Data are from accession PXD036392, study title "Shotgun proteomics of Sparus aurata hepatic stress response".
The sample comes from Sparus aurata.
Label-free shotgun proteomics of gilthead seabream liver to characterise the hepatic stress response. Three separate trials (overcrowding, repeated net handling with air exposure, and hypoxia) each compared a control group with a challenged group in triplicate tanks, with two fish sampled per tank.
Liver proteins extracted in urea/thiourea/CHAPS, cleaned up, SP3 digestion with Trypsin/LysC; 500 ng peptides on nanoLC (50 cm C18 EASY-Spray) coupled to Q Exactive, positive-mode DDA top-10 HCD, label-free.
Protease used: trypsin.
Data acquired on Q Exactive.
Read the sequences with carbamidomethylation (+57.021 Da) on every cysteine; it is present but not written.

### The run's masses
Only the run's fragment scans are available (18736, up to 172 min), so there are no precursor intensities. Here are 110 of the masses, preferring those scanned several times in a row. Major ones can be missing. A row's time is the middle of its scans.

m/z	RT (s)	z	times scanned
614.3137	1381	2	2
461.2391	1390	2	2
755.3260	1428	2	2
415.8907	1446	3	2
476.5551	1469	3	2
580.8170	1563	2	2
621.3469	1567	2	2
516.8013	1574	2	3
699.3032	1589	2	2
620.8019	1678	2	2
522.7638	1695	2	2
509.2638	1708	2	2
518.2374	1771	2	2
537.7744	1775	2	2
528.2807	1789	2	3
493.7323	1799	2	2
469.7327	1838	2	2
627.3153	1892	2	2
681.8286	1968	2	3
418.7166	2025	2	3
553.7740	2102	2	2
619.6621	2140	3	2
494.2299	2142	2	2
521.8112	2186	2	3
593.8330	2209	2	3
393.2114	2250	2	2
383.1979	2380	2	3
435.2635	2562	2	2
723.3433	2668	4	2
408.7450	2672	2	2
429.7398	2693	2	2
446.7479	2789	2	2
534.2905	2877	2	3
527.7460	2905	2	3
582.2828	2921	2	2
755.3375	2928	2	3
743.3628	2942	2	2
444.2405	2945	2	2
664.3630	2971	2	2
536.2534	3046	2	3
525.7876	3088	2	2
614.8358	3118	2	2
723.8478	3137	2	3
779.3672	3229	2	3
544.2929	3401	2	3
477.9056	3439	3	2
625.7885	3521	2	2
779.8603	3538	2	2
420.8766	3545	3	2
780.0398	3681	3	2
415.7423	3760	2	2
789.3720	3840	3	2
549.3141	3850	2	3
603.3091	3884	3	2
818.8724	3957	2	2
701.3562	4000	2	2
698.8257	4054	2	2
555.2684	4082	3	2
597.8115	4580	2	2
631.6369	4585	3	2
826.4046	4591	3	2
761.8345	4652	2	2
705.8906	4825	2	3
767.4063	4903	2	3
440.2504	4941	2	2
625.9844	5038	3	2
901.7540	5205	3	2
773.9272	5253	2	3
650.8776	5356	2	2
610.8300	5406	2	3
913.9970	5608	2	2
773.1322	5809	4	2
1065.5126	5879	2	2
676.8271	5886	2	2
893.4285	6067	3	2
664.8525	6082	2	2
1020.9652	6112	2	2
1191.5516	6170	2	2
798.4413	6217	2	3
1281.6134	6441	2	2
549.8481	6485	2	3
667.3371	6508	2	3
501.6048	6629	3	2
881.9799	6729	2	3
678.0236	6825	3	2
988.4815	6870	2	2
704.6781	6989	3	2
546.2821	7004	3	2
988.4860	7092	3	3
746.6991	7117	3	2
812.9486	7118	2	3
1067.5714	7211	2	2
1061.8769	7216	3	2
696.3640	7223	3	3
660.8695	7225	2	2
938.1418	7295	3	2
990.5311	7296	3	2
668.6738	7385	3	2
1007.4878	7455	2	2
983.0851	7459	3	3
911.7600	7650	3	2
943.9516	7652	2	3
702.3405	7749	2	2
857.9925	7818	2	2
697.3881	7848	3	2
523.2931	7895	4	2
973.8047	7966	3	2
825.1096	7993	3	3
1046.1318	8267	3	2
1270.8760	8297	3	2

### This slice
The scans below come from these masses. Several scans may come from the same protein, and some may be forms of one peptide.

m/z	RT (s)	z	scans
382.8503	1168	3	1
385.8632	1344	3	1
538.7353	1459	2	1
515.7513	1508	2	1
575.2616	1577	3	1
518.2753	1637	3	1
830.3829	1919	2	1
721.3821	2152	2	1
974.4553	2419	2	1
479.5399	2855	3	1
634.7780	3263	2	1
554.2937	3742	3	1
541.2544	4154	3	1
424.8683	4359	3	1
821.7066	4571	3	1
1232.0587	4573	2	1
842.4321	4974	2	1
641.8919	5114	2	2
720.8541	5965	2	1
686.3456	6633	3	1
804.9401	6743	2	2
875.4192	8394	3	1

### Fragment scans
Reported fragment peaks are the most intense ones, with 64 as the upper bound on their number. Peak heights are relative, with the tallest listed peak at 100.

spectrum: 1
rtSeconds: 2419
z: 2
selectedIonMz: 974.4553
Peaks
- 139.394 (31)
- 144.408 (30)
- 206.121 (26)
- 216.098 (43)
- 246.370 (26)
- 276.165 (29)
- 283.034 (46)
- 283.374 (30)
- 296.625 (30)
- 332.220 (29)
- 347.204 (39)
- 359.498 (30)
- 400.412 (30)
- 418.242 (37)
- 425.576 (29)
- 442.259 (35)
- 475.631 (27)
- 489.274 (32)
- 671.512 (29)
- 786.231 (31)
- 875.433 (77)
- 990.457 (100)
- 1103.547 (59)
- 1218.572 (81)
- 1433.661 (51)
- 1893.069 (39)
Peaks accounted for:
276.17,y2 +TR
347.20,y3 +A
418.24,y4 +A
489.27,y5 +A
875.43,y9
990.46,y10 +N(deam)
1103.55,y11 +L
1218.57,y12 +D
1433.66,y14 +SQ
216.10,b2 +SQ
Potential peptides:
1. SQGELSQDLN(deam)GNSQAAATR - 99%
From: Signal transducer and activator of transcription (STAT3, A0A671XUB0)

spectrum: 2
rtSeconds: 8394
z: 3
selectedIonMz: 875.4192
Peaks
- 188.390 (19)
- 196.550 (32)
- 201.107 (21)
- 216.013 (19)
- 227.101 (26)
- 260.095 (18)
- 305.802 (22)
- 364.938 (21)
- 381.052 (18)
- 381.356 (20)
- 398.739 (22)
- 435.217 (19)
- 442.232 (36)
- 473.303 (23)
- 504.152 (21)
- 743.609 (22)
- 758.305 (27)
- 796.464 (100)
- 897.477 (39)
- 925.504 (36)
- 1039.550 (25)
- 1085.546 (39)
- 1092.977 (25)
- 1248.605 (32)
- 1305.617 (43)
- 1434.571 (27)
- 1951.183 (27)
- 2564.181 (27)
Peaks accounted for:
796.46,y8
398.74,y8++
925.50,y9 +E
1085.55,y10 +C
1248.61,y11 +Y
1305.62,y12 +G
758.31,b7
Potential peptides:
1. HGGEDYVFSLLTGYCEPPAGVTVR - 90%
From: Cytochrome c1, heme protein, mitochondrial (Cyc1, A0A0F6MX22)

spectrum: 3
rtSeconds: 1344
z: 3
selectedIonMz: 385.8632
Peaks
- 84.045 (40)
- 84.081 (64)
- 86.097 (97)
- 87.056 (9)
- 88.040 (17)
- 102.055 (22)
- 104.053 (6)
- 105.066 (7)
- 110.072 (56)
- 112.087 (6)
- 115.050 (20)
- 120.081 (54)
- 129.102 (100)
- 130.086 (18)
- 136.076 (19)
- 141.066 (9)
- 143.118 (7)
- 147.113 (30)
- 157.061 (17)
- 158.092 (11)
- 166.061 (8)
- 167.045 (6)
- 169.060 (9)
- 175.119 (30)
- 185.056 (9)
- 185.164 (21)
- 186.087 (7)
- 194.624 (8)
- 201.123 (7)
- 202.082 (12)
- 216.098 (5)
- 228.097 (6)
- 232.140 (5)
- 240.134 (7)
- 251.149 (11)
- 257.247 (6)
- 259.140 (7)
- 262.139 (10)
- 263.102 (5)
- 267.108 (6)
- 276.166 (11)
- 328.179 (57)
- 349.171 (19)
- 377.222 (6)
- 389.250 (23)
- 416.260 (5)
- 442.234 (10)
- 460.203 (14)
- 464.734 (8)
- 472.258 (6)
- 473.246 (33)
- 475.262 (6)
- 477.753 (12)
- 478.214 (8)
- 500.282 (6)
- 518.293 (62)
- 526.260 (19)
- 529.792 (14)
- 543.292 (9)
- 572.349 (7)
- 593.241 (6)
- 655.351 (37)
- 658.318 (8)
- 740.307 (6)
Peaks accounted for:
175.12,y1 +R
276.17,y2 +T
389.25,y3 +I
518.29,y4 +E
655.35,y5 +H
328.18,y5++
442.23,y7++ +DI
477.75,y8++ +A
202.08,b2 +SN
158.09,y1-NH3
259.14,y2-NH3
500.28,y4-H2O
526.26,y9-NH3++
185.06,b2-NH3
84.05,immonium E-H2O
86.10,immonium L/I
87.06,immonium N
88.04,immonium D
102.06,immonium E
110.07,immonium H
112.09,immonium R-NH3
Potential peptides:
1. SNADIHEITR - 99%
From: Annexin (LOC115571266, A0A671XDR7)

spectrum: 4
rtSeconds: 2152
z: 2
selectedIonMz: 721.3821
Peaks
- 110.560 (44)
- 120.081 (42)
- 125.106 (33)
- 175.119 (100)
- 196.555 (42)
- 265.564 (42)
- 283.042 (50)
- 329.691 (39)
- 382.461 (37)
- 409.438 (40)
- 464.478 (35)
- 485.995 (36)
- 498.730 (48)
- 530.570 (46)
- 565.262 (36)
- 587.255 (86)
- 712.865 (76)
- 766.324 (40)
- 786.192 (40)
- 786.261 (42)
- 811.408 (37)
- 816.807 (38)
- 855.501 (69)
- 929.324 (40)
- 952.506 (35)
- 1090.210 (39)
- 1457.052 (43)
Peaks accounted for: no assignments
Potential peptides: unknown

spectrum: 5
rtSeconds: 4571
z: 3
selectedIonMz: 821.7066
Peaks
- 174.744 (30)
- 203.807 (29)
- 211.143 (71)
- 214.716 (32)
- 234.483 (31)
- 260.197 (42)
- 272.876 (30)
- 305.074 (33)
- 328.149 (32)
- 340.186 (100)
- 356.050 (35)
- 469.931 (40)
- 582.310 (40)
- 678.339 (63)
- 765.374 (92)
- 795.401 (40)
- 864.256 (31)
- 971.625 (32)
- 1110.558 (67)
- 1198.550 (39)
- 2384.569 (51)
Peaks accounted for:
678.34,y8
765.37,y9 +S
340.19,b3 +LEP
582.31,b5 +LE
328.15,internal PET
Potential peptides:
1. LEPLEPETPMETDSESGAASASSK - 60%
From: Ubiquitin carboxyl-terminal hydrolase (USP14, A0A671Y160), if the peptide is right

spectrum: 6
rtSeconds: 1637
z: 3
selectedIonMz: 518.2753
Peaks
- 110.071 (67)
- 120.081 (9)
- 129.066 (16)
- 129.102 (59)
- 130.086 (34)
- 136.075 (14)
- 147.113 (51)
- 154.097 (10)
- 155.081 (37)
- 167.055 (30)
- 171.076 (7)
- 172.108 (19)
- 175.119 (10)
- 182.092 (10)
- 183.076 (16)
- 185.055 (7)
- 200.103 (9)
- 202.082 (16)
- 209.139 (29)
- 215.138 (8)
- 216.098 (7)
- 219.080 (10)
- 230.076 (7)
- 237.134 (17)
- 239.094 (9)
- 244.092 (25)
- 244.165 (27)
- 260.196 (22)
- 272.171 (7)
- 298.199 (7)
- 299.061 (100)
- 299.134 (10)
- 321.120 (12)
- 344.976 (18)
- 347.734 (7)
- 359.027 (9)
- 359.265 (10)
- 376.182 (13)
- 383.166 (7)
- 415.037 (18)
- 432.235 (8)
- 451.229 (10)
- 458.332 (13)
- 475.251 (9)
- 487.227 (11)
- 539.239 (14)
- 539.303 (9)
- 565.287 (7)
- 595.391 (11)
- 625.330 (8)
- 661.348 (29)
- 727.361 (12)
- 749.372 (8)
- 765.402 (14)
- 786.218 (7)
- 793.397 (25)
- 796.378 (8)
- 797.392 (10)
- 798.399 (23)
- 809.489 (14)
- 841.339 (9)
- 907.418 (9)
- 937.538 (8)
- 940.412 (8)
Peaks accounted for:
147.11,y1 +K
260.20,y2 +L
359.27,y3 +V
458.33,y4 +V
595.39,y5 +H
298.20,y5++
347.73,y6++ +V
809.49,y7 +D
937.54,y8 +Q
200.10,b2 +QA
129.10,y1-H2O
130.09,y1-NH3
625.33,y11-NH3++
182.09,b2-H2O
183.08,b2-NH3
383.17,b4-H2O
841.34,b8-H2O
940.41,b9-H2O
539.24,b10-H2O++
172.11,a2
451.23,internal DVHV
110.07,immonium H
Potential peptides:
1. QASNSQQDVHVVLK - 99%
From: NSFL1 cofactor p47 (NSFL1C, A0A671WXW5)

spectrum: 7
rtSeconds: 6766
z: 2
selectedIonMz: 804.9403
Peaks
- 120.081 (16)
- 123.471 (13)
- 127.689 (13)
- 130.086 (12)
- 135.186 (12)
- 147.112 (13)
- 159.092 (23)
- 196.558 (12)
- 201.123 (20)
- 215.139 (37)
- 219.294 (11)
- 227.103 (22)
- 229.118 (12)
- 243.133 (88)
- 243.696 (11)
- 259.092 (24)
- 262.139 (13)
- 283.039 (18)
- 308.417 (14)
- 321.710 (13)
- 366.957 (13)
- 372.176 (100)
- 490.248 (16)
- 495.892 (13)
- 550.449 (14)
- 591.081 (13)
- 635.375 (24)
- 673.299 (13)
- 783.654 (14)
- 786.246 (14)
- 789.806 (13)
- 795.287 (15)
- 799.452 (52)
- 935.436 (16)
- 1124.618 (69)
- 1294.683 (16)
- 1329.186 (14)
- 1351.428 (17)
Peaks accounted for:
147.11,y1 +K
262.14,y2 +D
490.25,y4 +VE
799.45,y7 +PLV
1124.62,y10 +PEV
243.13,b2 +IE
372.18,b3 +E
130.09,y1-NH3
215.14,a2
201.12,internal EV-CO
227.10,internal PE
229.12,internal EV
259.09,internal EE
635.38,internal PEVPLV
Potential peptides:
1. IEEIPEVPLVVEDK - 99%
From: Ribosomal protein L4 (RPL4, A0A671VF19)

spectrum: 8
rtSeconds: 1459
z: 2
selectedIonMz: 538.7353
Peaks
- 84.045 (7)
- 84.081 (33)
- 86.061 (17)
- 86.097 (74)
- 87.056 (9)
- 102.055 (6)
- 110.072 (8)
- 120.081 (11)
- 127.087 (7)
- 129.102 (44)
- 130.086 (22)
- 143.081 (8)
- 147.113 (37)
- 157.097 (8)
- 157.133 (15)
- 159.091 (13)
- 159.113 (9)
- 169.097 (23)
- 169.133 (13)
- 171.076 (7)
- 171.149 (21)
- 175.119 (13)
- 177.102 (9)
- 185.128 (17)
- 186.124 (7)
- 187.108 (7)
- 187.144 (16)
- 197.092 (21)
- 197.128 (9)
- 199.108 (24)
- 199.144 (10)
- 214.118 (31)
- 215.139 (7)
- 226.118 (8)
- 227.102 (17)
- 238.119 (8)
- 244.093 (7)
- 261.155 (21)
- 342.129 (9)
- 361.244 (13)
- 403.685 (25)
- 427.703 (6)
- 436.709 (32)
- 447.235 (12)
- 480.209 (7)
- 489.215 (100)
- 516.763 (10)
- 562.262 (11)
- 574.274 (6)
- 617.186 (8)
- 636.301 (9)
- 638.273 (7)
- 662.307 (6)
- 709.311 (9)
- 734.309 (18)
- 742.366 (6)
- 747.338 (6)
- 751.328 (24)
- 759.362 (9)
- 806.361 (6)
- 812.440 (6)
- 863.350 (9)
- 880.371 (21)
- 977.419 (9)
Peaks accounted for:
147.11,y1 +K
261.16,y2 +N
447.24,y3 +W
562.26,y4 +D
734.31,y6 +GD
863.35,y7 +E
214.12,b2 +VN
129.10,y1-H2O
130.09,y1-NH3
197.09,b2-NH3
186.12,a2
84.05,immonium E-H2O
84.08,immonium K-NH3
87.06,immonium N
102.06,immonium E
159.09,immonium W
Potential peptides:
1. VNEGDDWNK - 99%
From: SERPINE1 mRNA binding protein 1a (SERBP1, A0A671W122)

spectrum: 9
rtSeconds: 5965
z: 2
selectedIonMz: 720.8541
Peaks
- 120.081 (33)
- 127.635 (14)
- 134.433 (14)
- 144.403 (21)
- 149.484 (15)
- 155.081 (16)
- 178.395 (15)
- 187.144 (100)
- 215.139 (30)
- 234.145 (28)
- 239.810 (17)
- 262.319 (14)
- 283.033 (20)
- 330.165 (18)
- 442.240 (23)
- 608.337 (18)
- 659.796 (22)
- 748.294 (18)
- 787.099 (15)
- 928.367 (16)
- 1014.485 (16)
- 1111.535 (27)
Peaks accounted for:
234.15,y2 +SK
608.34,y5 +FNL
1014.49,y8 +NEY
1111.54,y9 +P
215.14,b2 +TL
330.17,b3 +D
187.14,a2
120.08,immonium F
Potential peptides:
1. TLDPNEYFNLSK - 90%
From: NADH dehydrogenase [ubiquinone] 1 beta subcomplex subunit 4 (NDUFB4, A0A2D1CM75)

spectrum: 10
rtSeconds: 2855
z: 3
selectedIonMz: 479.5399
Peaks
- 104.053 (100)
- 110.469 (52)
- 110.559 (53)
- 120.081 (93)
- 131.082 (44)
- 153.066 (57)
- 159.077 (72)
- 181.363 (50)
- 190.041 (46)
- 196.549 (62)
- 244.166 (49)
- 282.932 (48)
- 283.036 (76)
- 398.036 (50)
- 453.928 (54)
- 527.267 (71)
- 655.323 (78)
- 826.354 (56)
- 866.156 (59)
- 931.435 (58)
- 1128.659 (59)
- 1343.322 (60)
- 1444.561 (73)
Peaks accounted for:
527.27,y4
655.32,y5 +Q
931.44,y7 +EF
104.05,immonium M
120.08,immonium F
Potential peptides:
1. NMMEEFQQSHR - 90%
From: Threonine synthase-like 2 (THNSL2, A0A671Y9U6)

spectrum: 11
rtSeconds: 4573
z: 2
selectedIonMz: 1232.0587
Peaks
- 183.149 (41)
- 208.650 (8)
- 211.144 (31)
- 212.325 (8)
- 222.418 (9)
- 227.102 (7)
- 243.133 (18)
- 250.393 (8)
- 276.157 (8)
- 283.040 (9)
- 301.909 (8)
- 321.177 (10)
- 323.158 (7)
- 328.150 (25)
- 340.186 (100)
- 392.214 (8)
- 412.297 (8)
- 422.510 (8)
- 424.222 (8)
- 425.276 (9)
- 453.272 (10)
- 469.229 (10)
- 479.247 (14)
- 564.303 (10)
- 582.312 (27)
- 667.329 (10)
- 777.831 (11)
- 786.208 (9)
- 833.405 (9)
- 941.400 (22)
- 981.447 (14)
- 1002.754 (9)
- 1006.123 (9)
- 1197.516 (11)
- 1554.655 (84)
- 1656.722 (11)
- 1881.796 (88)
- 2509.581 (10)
Peaks accounted for:
321.18,y3 +SSK
392.21,y4 +A
479.25,y5 +S
981.45,y11
1197.52,y13 +TD
1554.66,y16 +PME
777.83,y16++
1881.80,y19 +PET
941.40,y19++
243.13,b2 +LE
340.19,b3 +P
453.27,b4 +L
582.31,b5 +E
564.30,b5-H2O
425.28,a4
183.15,internal PL-CO
211.14,internal PL
227.10,internal EP
328.15,internal PET
469.23,internal EPLE
667.33,internal PLEPET
Potential peptides:
1. LEPLEPETPMETDSESGAASASSK - 90%
From: Ubiquitin carboxyl-terminal hydrolase (USP14, A0A671Y160)

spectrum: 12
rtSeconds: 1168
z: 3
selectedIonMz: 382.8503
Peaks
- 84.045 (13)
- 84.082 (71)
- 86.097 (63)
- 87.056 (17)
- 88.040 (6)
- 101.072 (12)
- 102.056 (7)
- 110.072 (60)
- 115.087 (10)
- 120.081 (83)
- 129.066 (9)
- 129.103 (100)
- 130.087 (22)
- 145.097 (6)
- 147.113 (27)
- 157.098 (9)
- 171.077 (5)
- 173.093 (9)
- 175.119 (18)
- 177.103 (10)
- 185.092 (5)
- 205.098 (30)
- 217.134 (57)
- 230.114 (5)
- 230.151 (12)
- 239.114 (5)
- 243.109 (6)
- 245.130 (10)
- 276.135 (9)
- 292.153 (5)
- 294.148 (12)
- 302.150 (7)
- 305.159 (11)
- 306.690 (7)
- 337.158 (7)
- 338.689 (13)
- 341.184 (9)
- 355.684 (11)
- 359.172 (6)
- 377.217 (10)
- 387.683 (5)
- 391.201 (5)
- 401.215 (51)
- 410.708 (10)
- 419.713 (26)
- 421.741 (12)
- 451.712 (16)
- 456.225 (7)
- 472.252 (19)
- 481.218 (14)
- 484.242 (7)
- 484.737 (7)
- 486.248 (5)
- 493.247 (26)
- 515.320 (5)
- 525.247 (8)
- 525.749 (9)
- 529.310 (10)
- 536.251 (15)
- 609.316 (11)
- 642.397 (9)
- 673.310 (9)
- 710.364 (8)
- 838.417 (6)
Peaks accounted for:
147.11,y1 +K
294.15,y2 +M(ox)
536.25,y4 +NQ
673.31,y5 +H
337.16,y5++
387.68,y6++ +T
451.71,y8++ +GA
525.25,y9++ +F
245.13,b2 +PF
302.15,b3 +G
129.10,y1-H2O
130.09,y1-NH3
230.15,y2-CH4SO
472.25,y4-CH4SO
609.32,y5-CH4SO
305.16,y5-CH4SO++
710.36,y6-CH4SO
355.68,y6-CH4SO++
838.42,y8-CH4SO
419.71,y8-CH4SO++
493.25,y9-CH4SO++
456.23,b5-H2O
217.13,a2
230.11,internal GAT
276.14,internal FGA
481.22,internal THNQ
84.05,immonium Q-NH3
84.08,immonium K-NH3
87.06,immonium N
101.07,immonium Q
110.07,immonium H
120.08,immonium F
525.75,y9++ M+1
Potential peptides:
1. PFGATHNQM(ox)K - 99%
From: creatine kinase (CKB, A0A671XBG1)

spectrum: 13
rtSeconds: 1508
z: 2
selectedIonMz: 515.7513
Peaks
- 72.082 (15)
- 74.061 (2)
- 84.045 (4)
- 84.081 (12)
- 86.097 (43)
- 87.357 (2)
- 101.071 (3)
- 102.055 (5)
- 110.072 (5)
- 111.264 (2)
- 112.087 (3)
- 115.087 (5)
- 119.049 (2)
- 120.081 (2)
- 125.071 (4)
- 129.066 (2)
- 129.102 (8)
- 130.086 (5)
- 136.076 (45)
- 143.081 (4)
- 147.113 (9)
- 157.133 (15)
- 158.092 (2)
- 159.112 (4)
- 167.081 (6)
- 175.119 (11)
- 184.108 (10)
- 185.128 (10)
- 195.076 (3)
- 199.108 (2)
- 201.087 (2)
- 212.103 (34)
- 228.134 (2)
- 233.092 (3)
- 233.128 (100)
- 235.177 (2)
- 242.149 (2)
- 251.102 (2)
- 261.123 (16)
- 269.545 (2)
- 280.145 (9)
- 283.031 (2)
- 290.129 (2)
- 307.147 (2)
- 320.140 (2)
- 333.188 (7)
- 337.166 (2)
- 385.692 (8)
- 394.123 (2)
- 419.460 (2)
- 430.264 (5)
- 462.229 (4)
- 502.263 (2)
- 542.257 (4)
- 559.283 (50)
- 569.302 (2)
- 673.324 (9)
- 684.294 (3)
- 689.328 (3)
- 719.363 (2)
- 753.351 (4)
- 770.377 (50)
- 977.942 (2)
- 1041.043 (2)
Peaks accounted for:
175.12,y1 +R
333.19,y3 +SA
462.23,y4 +E
559.28,y5 +P
280.15,y5++
673.32,y6 +N
337.17,y6++
770.38,y7 +P
385.69,y7++
261.12,b2 +PY
158.09,y1-NH3
542.26,y5-NH3
753.35,y7-NH3
233.13,a2
184.11,internal PN-CO
212.10,internal PN
84.05,immonium E-H2O
102.06,immonium E
112.09,immonium R-NH3
136.08,immonium Y
Potential peptides:
1. PYPNPESAR - 99%
From: Cytochrome c1, heme protein, mitochondrial (Cyc1, A0A0F6MX22)

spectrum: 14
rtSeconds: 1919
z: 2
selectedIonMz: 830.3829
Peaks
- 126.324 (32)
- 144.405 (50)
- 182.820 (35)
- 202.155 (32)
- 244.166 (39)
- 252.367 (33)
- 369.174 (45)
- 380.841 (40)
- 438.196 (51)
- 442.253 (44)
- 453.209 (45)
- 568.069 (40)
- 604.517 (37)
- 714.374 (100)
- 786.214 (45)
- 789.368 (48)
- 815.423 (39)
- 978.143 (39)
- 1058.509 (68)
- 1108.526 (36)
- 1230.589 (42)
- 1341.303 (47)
Peaks accounted for:
244.17,y2 +PK
714.37,y7
815.42,y8 +T
1058.51,y10 +DQ
1230.59,y12 +TA
Potential peptides:
1. WDQTADQTPSNATPK - 90%
From: Splicing factor 3B subunit 1 (SF3B1, A0A671YK81)

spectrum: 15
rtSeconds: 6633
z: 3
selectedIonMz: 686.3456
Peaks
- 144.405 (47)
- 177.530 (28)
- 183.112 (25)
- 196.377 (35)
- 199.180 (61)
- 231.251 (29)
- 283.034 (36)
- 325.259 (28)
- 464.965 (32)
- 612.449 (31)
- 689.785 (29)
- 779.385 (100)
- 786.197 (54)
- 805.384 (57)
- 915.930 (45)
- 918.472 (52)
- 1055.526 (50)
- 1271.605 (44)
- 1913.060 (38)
Peaks accounted for:
805.38,y7
918.47,y8 +L
1055.53,y9 +H
1271.61,y11 +DT
915.93,y16++
199.18,a2
Potential peptides:
1. ILTETEVDTHLMALAERD - 90%
From: Proteasome subunit alpha type (LOC115573545, A0A671VIW7)

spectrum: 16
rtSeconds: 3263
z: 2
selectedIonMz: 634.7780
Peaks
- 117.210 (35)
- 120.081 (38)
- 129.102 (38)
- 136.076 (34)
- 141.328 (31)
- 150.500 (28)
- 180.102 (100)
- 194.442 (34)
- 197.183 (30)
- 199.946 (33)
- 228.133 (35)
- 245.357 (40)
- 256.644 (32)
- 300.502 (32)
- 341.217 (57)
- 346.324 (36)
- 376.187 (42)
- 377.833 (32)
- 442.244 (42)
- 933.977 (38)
Peaks accounted for: no assignments
Potential peptides: unidentified

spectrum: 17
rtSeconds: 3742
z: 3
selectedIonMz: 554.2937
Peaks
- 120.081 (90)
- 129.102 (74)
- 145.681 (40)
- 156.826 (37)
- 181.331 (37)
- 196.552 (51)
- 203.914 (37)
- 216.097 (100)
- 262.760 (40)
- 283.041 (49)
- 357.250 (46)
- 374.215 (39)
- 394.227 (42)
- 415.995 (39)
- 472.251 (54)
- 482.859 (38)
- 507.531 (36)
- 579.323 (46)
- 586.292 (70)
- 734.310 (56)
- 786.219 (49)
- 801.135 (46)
Peaks accounted for:
357.25,y3 +PLK
472.25,b4
586.29,b5 +N
129.10,y1-H2O
120.08,b2-NH3++
Potential peptides:
1. RVTDNFSNLQEPLK - 60%
From: Spectrin beta chain (SPTBN2, A0A671YL93), if the peptide is right

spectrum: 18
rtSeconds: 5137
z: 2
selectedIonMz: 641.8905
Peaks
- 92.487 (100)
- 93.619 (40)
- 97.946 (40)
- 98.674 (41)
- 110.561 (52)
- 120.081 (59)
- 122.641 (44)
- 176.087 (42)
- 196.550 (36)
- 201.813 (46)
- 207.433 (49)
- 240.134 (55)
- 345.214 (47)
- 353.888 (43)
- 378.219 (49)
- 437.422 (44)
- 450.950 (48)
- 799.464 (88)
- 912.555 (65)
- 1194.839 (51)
Peaks accounted for:
345.21,y3 +PTK
Potential peptides:
1. RAIIPHIHPTK - 60%
From: Pleckstrin homology and FYVE domain containing 1 (PLEKHF1, A0A671VR45), if the peptide is right

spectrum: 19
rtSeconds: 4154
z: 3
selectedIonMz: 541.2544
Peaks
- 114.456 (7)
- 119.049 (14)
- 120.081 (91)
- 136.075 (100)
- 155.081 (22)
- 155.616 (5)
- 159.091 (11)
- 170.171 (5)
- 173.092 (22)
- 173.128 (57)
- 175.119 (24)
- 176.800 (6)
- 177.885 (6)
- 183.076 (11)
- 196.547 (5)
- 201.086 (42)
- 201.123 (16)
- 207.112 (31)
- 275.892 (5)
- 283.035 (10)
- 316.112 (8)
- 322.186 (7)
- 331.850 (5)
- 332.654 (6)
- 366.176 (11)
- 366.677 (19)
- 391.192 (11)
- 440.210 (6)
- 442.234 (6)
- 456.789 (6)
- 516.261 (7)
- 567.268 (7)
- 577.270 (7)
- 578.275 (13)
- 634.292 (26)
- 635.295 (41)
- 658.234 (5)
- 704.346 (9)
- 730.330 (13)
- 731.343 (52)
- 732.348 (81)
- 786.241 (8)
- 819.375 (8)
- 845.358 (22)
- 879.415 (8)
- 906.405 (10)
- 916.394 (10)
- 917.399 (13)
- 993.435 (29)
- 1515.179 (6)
Peaks accounted for:
175.12,y1 +R
322.19,y2 +F
516.26,y4 +GH
704.35,y6 +TS
819.38,y7 +D
906.41,y8 +S
993.44,y9 +S
201.12,b2 +SL
173.13,a2
316.11,internal EDA
120.08,immonium F
Potential peptides:
1. SLEDAISSDTSGHFR - 99%
From: Annexin (LOC115571266, A0A671XDR7)
Another precursor seems to contribute: EAFPGWSER, charge 2, m/z 539.75; its peaks: b2 201.09, y3 391.19, y4 577.27, y5 634.29, y6 731.34

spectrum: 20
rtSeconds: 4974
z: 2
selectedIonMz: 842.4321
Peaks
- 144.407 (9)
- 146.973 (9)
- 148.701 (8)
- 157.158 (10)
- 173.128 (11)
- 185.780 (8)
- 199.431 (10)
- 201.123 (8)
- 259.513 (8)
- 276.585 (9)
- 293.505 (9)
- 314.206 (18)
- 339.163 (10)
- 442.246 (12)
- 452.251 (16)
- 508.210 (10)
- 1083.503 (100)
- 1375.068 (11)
Peaks accounted for:
1083.50,y11
201.12,b2 +SI
314.21,b3 +L
173.13,a2
Potential peptides:
1. SILSSIPTGEESPGGPR - 60%
From: Spectrin beta chain (SPTBN2, A0A671YL93), if the peptide is right

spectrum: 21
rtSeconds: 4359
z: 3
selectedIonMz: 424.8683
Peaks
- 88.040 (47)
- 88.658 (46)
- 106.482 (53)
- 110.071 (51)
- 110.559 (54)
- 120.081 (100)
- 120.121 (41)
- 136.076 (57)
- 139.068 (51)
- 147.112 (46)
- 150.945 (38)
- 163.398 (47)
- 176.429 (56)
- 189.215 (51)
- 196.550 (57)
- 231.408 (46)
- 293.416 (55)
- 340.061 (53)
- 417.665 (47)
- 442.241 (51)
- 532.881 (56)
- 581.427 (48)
Peaks accounted for: no assignments
Potential peptides: no confident match

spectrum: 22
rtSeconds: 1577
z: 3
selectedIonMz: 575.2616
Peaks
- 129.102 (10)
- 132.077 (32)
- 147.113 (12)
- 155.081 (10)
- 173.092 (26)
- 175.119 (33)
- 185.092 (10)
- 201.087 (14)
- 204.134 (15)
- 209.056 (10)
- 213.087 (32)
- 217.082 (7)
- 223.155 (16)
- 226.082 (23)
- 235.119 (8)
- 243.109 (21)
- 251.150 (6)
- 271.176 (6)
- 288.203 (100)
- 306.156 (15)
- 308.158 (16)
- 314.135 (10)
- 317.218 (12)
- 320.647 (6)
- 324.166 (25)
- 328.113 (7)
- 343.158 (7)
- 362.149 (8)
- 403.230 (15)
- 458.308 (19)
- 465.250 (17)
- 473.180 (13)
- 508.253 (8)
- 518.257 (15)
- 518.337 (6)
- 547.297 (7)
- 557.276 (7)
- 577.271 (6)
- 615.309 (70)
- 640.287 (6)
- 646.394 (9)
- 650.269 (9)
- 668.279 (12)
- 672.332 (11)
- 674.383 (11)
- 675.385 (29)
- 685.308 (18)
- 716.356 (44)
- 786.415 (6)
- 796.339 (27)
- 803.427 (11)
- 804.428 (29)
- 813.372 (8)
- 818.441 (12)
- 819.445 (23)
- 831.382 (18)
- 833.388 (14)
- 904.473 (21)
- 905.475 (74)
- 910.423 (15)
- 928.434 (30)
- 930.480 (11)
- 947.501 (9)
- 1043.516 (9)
Peaks accounted for:
175.12,y1 +R
288.20,y2 +L
403.23,y3 +D
518.26,y4 +D
615.31,y5 +P
308.16,y5++
716.36,y6 +T
831.38,y7 +D
928.43,y8 +P
324.17,b3 +VSH
508.25,b5 +PS
668.28,b6 +C
796.34,b7 +Q
271.18,y2-NH3
813.37,y7-H2O
910.42,y8-H2O
306.16,b3-H2O
650.27,b6-H2O
640.29,a6
185.09,internal PS
213.09,internal PD
217.08,internal DT
235.12,internal HP
314.14,internal PDT
328.11,internal PDD
473.18,internal PSCQ
Potential peptides:
1. VSHPSCQPDTPDDLR - 99%
From: Maleylacetoacetate isomerase (GSTZ1, A0A671U8C5)
Another precursor seems to contribute: NQTETDAVIR, charge 2, m/z 573.79; its peaks: b2 243.11, y4 458.31, y6 674.38, y7 803.43, y8 904.47

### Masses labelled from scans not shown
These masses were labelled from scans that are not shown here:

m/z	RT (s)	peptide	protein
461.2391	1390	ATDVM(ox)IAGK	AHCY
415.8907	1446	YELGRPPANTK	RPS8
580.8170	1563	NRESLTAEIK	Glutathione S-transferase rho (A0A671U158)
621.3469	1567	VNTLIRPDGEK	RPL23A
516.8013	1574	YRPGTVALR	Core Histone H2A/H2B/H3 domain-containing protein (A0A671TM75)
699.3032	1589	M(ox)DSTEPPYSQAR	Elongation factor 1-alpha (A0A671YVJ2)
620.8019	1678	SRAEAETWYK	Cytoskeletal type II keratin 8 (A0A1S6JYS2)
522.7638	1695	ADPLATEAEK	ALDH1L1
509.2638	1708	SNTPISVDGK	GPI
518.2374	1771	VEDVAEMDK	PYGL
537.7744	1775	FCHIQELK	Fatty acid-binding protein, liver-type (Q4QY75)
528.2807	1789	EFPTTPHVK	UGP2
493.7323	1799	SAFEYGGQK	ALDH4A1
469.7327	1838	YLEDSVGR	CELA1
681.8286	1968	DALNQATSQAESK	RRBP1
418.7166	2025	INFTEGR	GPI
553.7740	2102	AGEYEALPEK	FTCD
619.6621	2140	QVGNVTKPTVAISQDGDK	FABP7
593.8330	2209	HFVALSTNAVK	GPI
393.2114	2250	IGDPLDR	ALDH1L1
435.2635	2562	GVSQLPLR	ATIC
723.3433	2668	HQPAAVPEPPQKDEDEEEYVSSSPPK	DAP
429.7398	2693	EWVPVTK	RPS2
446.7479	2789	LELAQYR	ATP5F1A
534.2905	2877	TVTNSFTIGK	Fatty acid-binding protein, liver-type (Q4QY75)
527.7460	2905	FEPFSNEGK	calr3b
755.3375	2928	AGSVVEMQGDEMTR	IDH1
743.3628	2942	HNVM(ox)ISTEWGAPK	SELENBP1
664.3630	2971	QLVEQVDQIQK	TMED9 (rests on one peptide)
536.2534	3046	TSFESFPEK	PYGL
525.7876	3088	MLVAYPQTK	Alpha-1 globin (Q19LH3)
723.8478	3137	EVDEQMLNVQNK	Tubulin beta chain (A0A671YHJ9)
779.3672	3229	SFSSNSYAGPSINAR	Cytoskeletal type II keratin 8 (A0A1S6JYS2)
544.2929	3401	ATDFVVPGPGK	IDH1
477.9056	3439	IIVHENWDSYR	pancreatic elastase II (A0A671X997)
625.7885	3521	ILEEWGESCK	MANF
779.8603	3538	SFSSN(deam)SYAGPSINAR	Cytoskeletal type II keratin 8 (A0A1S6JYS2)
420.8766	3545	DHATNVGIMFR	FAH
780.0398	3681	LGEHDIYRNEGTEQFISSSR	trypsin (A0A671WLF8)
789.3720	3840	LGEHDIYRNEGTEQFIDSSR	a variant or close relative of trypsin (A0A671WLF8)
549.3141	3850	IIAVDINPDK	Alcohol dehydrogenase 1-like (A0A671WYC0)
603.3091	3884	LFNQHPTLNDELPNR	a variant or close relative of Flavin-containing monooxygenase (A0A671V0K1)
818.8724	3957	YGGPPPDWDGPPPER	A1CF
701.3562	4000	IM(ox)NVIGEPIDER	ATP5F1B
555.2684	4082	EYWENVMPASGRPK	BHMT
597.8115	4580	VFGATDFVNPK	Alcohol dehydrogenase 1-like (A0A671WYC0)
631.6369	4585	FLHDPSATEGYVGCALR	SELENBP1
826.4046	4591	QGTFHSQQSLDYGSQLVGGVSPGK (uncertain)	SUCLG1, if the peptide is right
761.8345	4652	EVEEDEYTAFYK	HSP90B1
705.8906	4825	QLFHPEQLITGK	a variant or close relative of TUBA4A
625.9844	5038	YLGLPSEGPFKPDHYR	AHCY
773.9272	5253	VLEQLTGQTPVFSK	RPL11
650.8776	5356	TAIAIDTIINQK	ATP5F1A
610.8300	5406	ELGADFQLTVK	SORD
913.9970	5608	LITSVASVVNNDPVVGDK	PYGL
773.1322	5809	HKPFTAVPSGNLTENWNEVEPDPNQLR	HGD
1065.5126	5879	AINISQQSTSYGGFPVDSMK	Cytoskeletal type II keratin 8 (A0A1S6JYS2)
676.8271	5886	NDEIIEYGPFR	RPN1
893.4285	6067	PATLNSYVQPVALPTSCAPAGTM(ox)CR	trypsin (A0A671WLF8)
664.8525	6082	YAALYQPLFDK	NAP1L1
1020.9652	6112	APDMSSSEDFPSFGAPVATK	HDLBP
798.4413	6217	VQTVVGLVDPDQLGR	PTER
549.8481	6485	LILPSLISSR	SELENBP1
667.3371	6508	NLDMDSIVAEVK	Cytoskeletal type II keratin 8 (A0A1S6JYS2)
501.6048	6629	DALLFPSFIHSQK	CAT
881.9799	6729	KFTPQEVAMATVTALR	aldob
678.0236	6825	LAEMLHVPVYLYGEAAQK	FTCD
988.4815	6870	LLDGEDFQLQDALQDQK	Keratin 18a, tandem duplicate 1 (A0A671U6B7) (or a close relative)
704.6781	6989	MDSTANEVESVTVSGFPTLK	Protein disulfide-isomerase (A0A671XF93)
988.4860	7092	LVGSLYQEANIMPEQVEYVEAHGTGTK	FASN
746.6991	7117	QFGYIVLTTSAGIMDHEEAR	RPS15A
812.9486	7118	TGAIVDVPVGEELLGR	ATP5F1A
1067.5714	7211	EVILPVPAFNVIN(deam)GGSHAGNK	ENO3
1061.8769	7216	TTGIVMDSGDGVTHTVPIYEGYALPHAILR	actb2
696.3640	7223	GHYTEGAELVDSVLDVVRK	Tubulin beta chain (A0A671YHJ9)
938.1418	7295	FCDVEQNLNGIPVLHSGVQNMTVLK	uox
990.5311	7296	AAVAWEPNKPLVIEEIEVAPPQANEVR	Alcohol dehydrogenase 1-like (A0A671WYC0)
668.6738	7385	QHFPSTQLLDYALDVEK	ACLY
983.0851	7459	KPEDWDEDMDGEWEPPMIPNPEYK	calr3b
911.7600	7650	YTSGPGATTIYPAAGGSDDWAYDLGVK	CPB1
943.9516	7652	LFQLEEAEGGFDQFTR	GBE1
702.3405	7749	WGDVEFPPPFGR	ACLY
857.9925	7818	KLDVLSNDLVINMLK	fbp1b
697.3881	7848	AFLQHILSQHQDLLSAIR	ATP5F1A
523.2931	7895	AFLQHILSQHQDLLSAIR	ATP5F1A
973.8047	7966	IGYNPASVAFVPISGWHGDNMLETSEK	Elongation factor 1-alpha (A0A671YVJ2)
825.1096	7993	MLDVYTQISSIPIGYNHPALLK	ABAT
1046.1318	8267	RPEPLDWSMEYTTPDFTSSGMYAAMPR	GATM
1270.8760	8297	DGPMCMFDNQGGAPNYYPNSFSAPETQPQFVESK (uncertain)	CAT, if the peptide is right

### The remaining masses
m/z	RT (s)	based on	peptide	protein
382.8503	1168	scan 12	PFGATHNQM(ox)K	CKB
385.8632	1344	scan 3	SNADIHEITR	Annexin (A0A671XDR7)
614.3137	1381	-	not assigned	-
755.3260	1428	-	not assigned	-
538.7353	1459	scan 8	VNEGDDWNK	SERBP1
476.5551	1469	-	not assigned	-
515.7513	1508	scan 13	PYPNPESAR	Cyc1
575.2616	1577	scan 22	VSHPSCQPDTPDDLR	GSTZ1
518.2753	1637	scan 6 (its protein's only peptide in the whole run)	QASNSQQDVHVVLK	NSFL1C (rests on one peptide)
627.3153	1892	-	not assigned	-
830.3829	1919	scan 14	WDQTADQTPSNATPK	SF3B1
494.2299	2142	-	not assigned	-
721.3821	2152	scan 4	not assigned	-
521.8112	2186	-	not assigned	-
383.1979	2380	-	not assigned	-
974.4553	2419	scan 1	SQGELSQDLN(deam)GNSQAAATR	STAT3
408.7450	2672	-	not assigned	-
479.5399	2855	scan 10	NMMEEFQQSHR	THNSL2
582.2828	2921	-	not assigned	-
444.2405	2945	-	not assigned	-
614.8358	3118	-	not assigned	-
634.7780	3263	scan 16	not assigned	-
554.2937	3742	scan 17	RVTDNFSNLQEPLK (uncertain)	SPTBN2, if the peptide is right
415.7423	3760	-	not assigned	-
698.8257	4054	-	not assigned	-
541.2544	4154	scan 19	SLEDAISSDTSGHFR	Annexin (A0A671XDR7)
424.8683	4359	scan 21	not assigned	-
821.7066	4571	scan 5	LEPLEPETPMETDSESGAASASSK (uncertain)	USP14, if the peptide is right
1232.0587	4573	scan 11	LEPLEPETPMETDSESGAASASSK	USP14
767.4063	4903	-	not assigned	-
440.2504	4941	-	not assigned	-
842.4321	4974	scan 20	SILSSIPTGEESPGGPR (uncertain)	SPTBN2, if the peptide is right
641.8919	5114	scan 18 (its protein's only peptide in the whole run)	RAIIPHIHPTK (uncertain)	PLEKHF1, if the peptide is right (rests on one peptide)
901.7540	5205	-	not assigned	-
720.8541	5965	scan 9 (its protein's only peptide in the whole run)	TLDPNEYFNLSK	NDUFB4 (rests on one peptide)
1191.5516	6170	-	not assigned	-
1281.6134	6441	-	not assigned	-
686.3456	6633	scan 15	ILTETEVDTHLMALAERD	Proteasome subunit alpha type (A0A671VIW7)
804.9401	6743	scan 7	IEEIPEVPLVVEDK	RPL4
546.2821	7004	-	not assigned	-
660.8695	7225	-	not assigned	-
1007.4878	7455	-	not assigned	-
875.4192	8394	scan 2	HGGEDYVFSLLTGYCEPPAGVTVR	Cyc1

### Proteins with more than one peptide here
- Scans 2 and 13: 2 peptides of Cytochrome c1, heme protein, mitochondrial (Cyc1, A0A0F6MX22). These scans cover residues 160-168 and 187-210 of its 307 residues.
- Scans 3 and 19: 2 peptides of Annexin (LOC115571266, A0A671XDR7). These scans cover residues 313-322 and 331-345 of its 515 residues.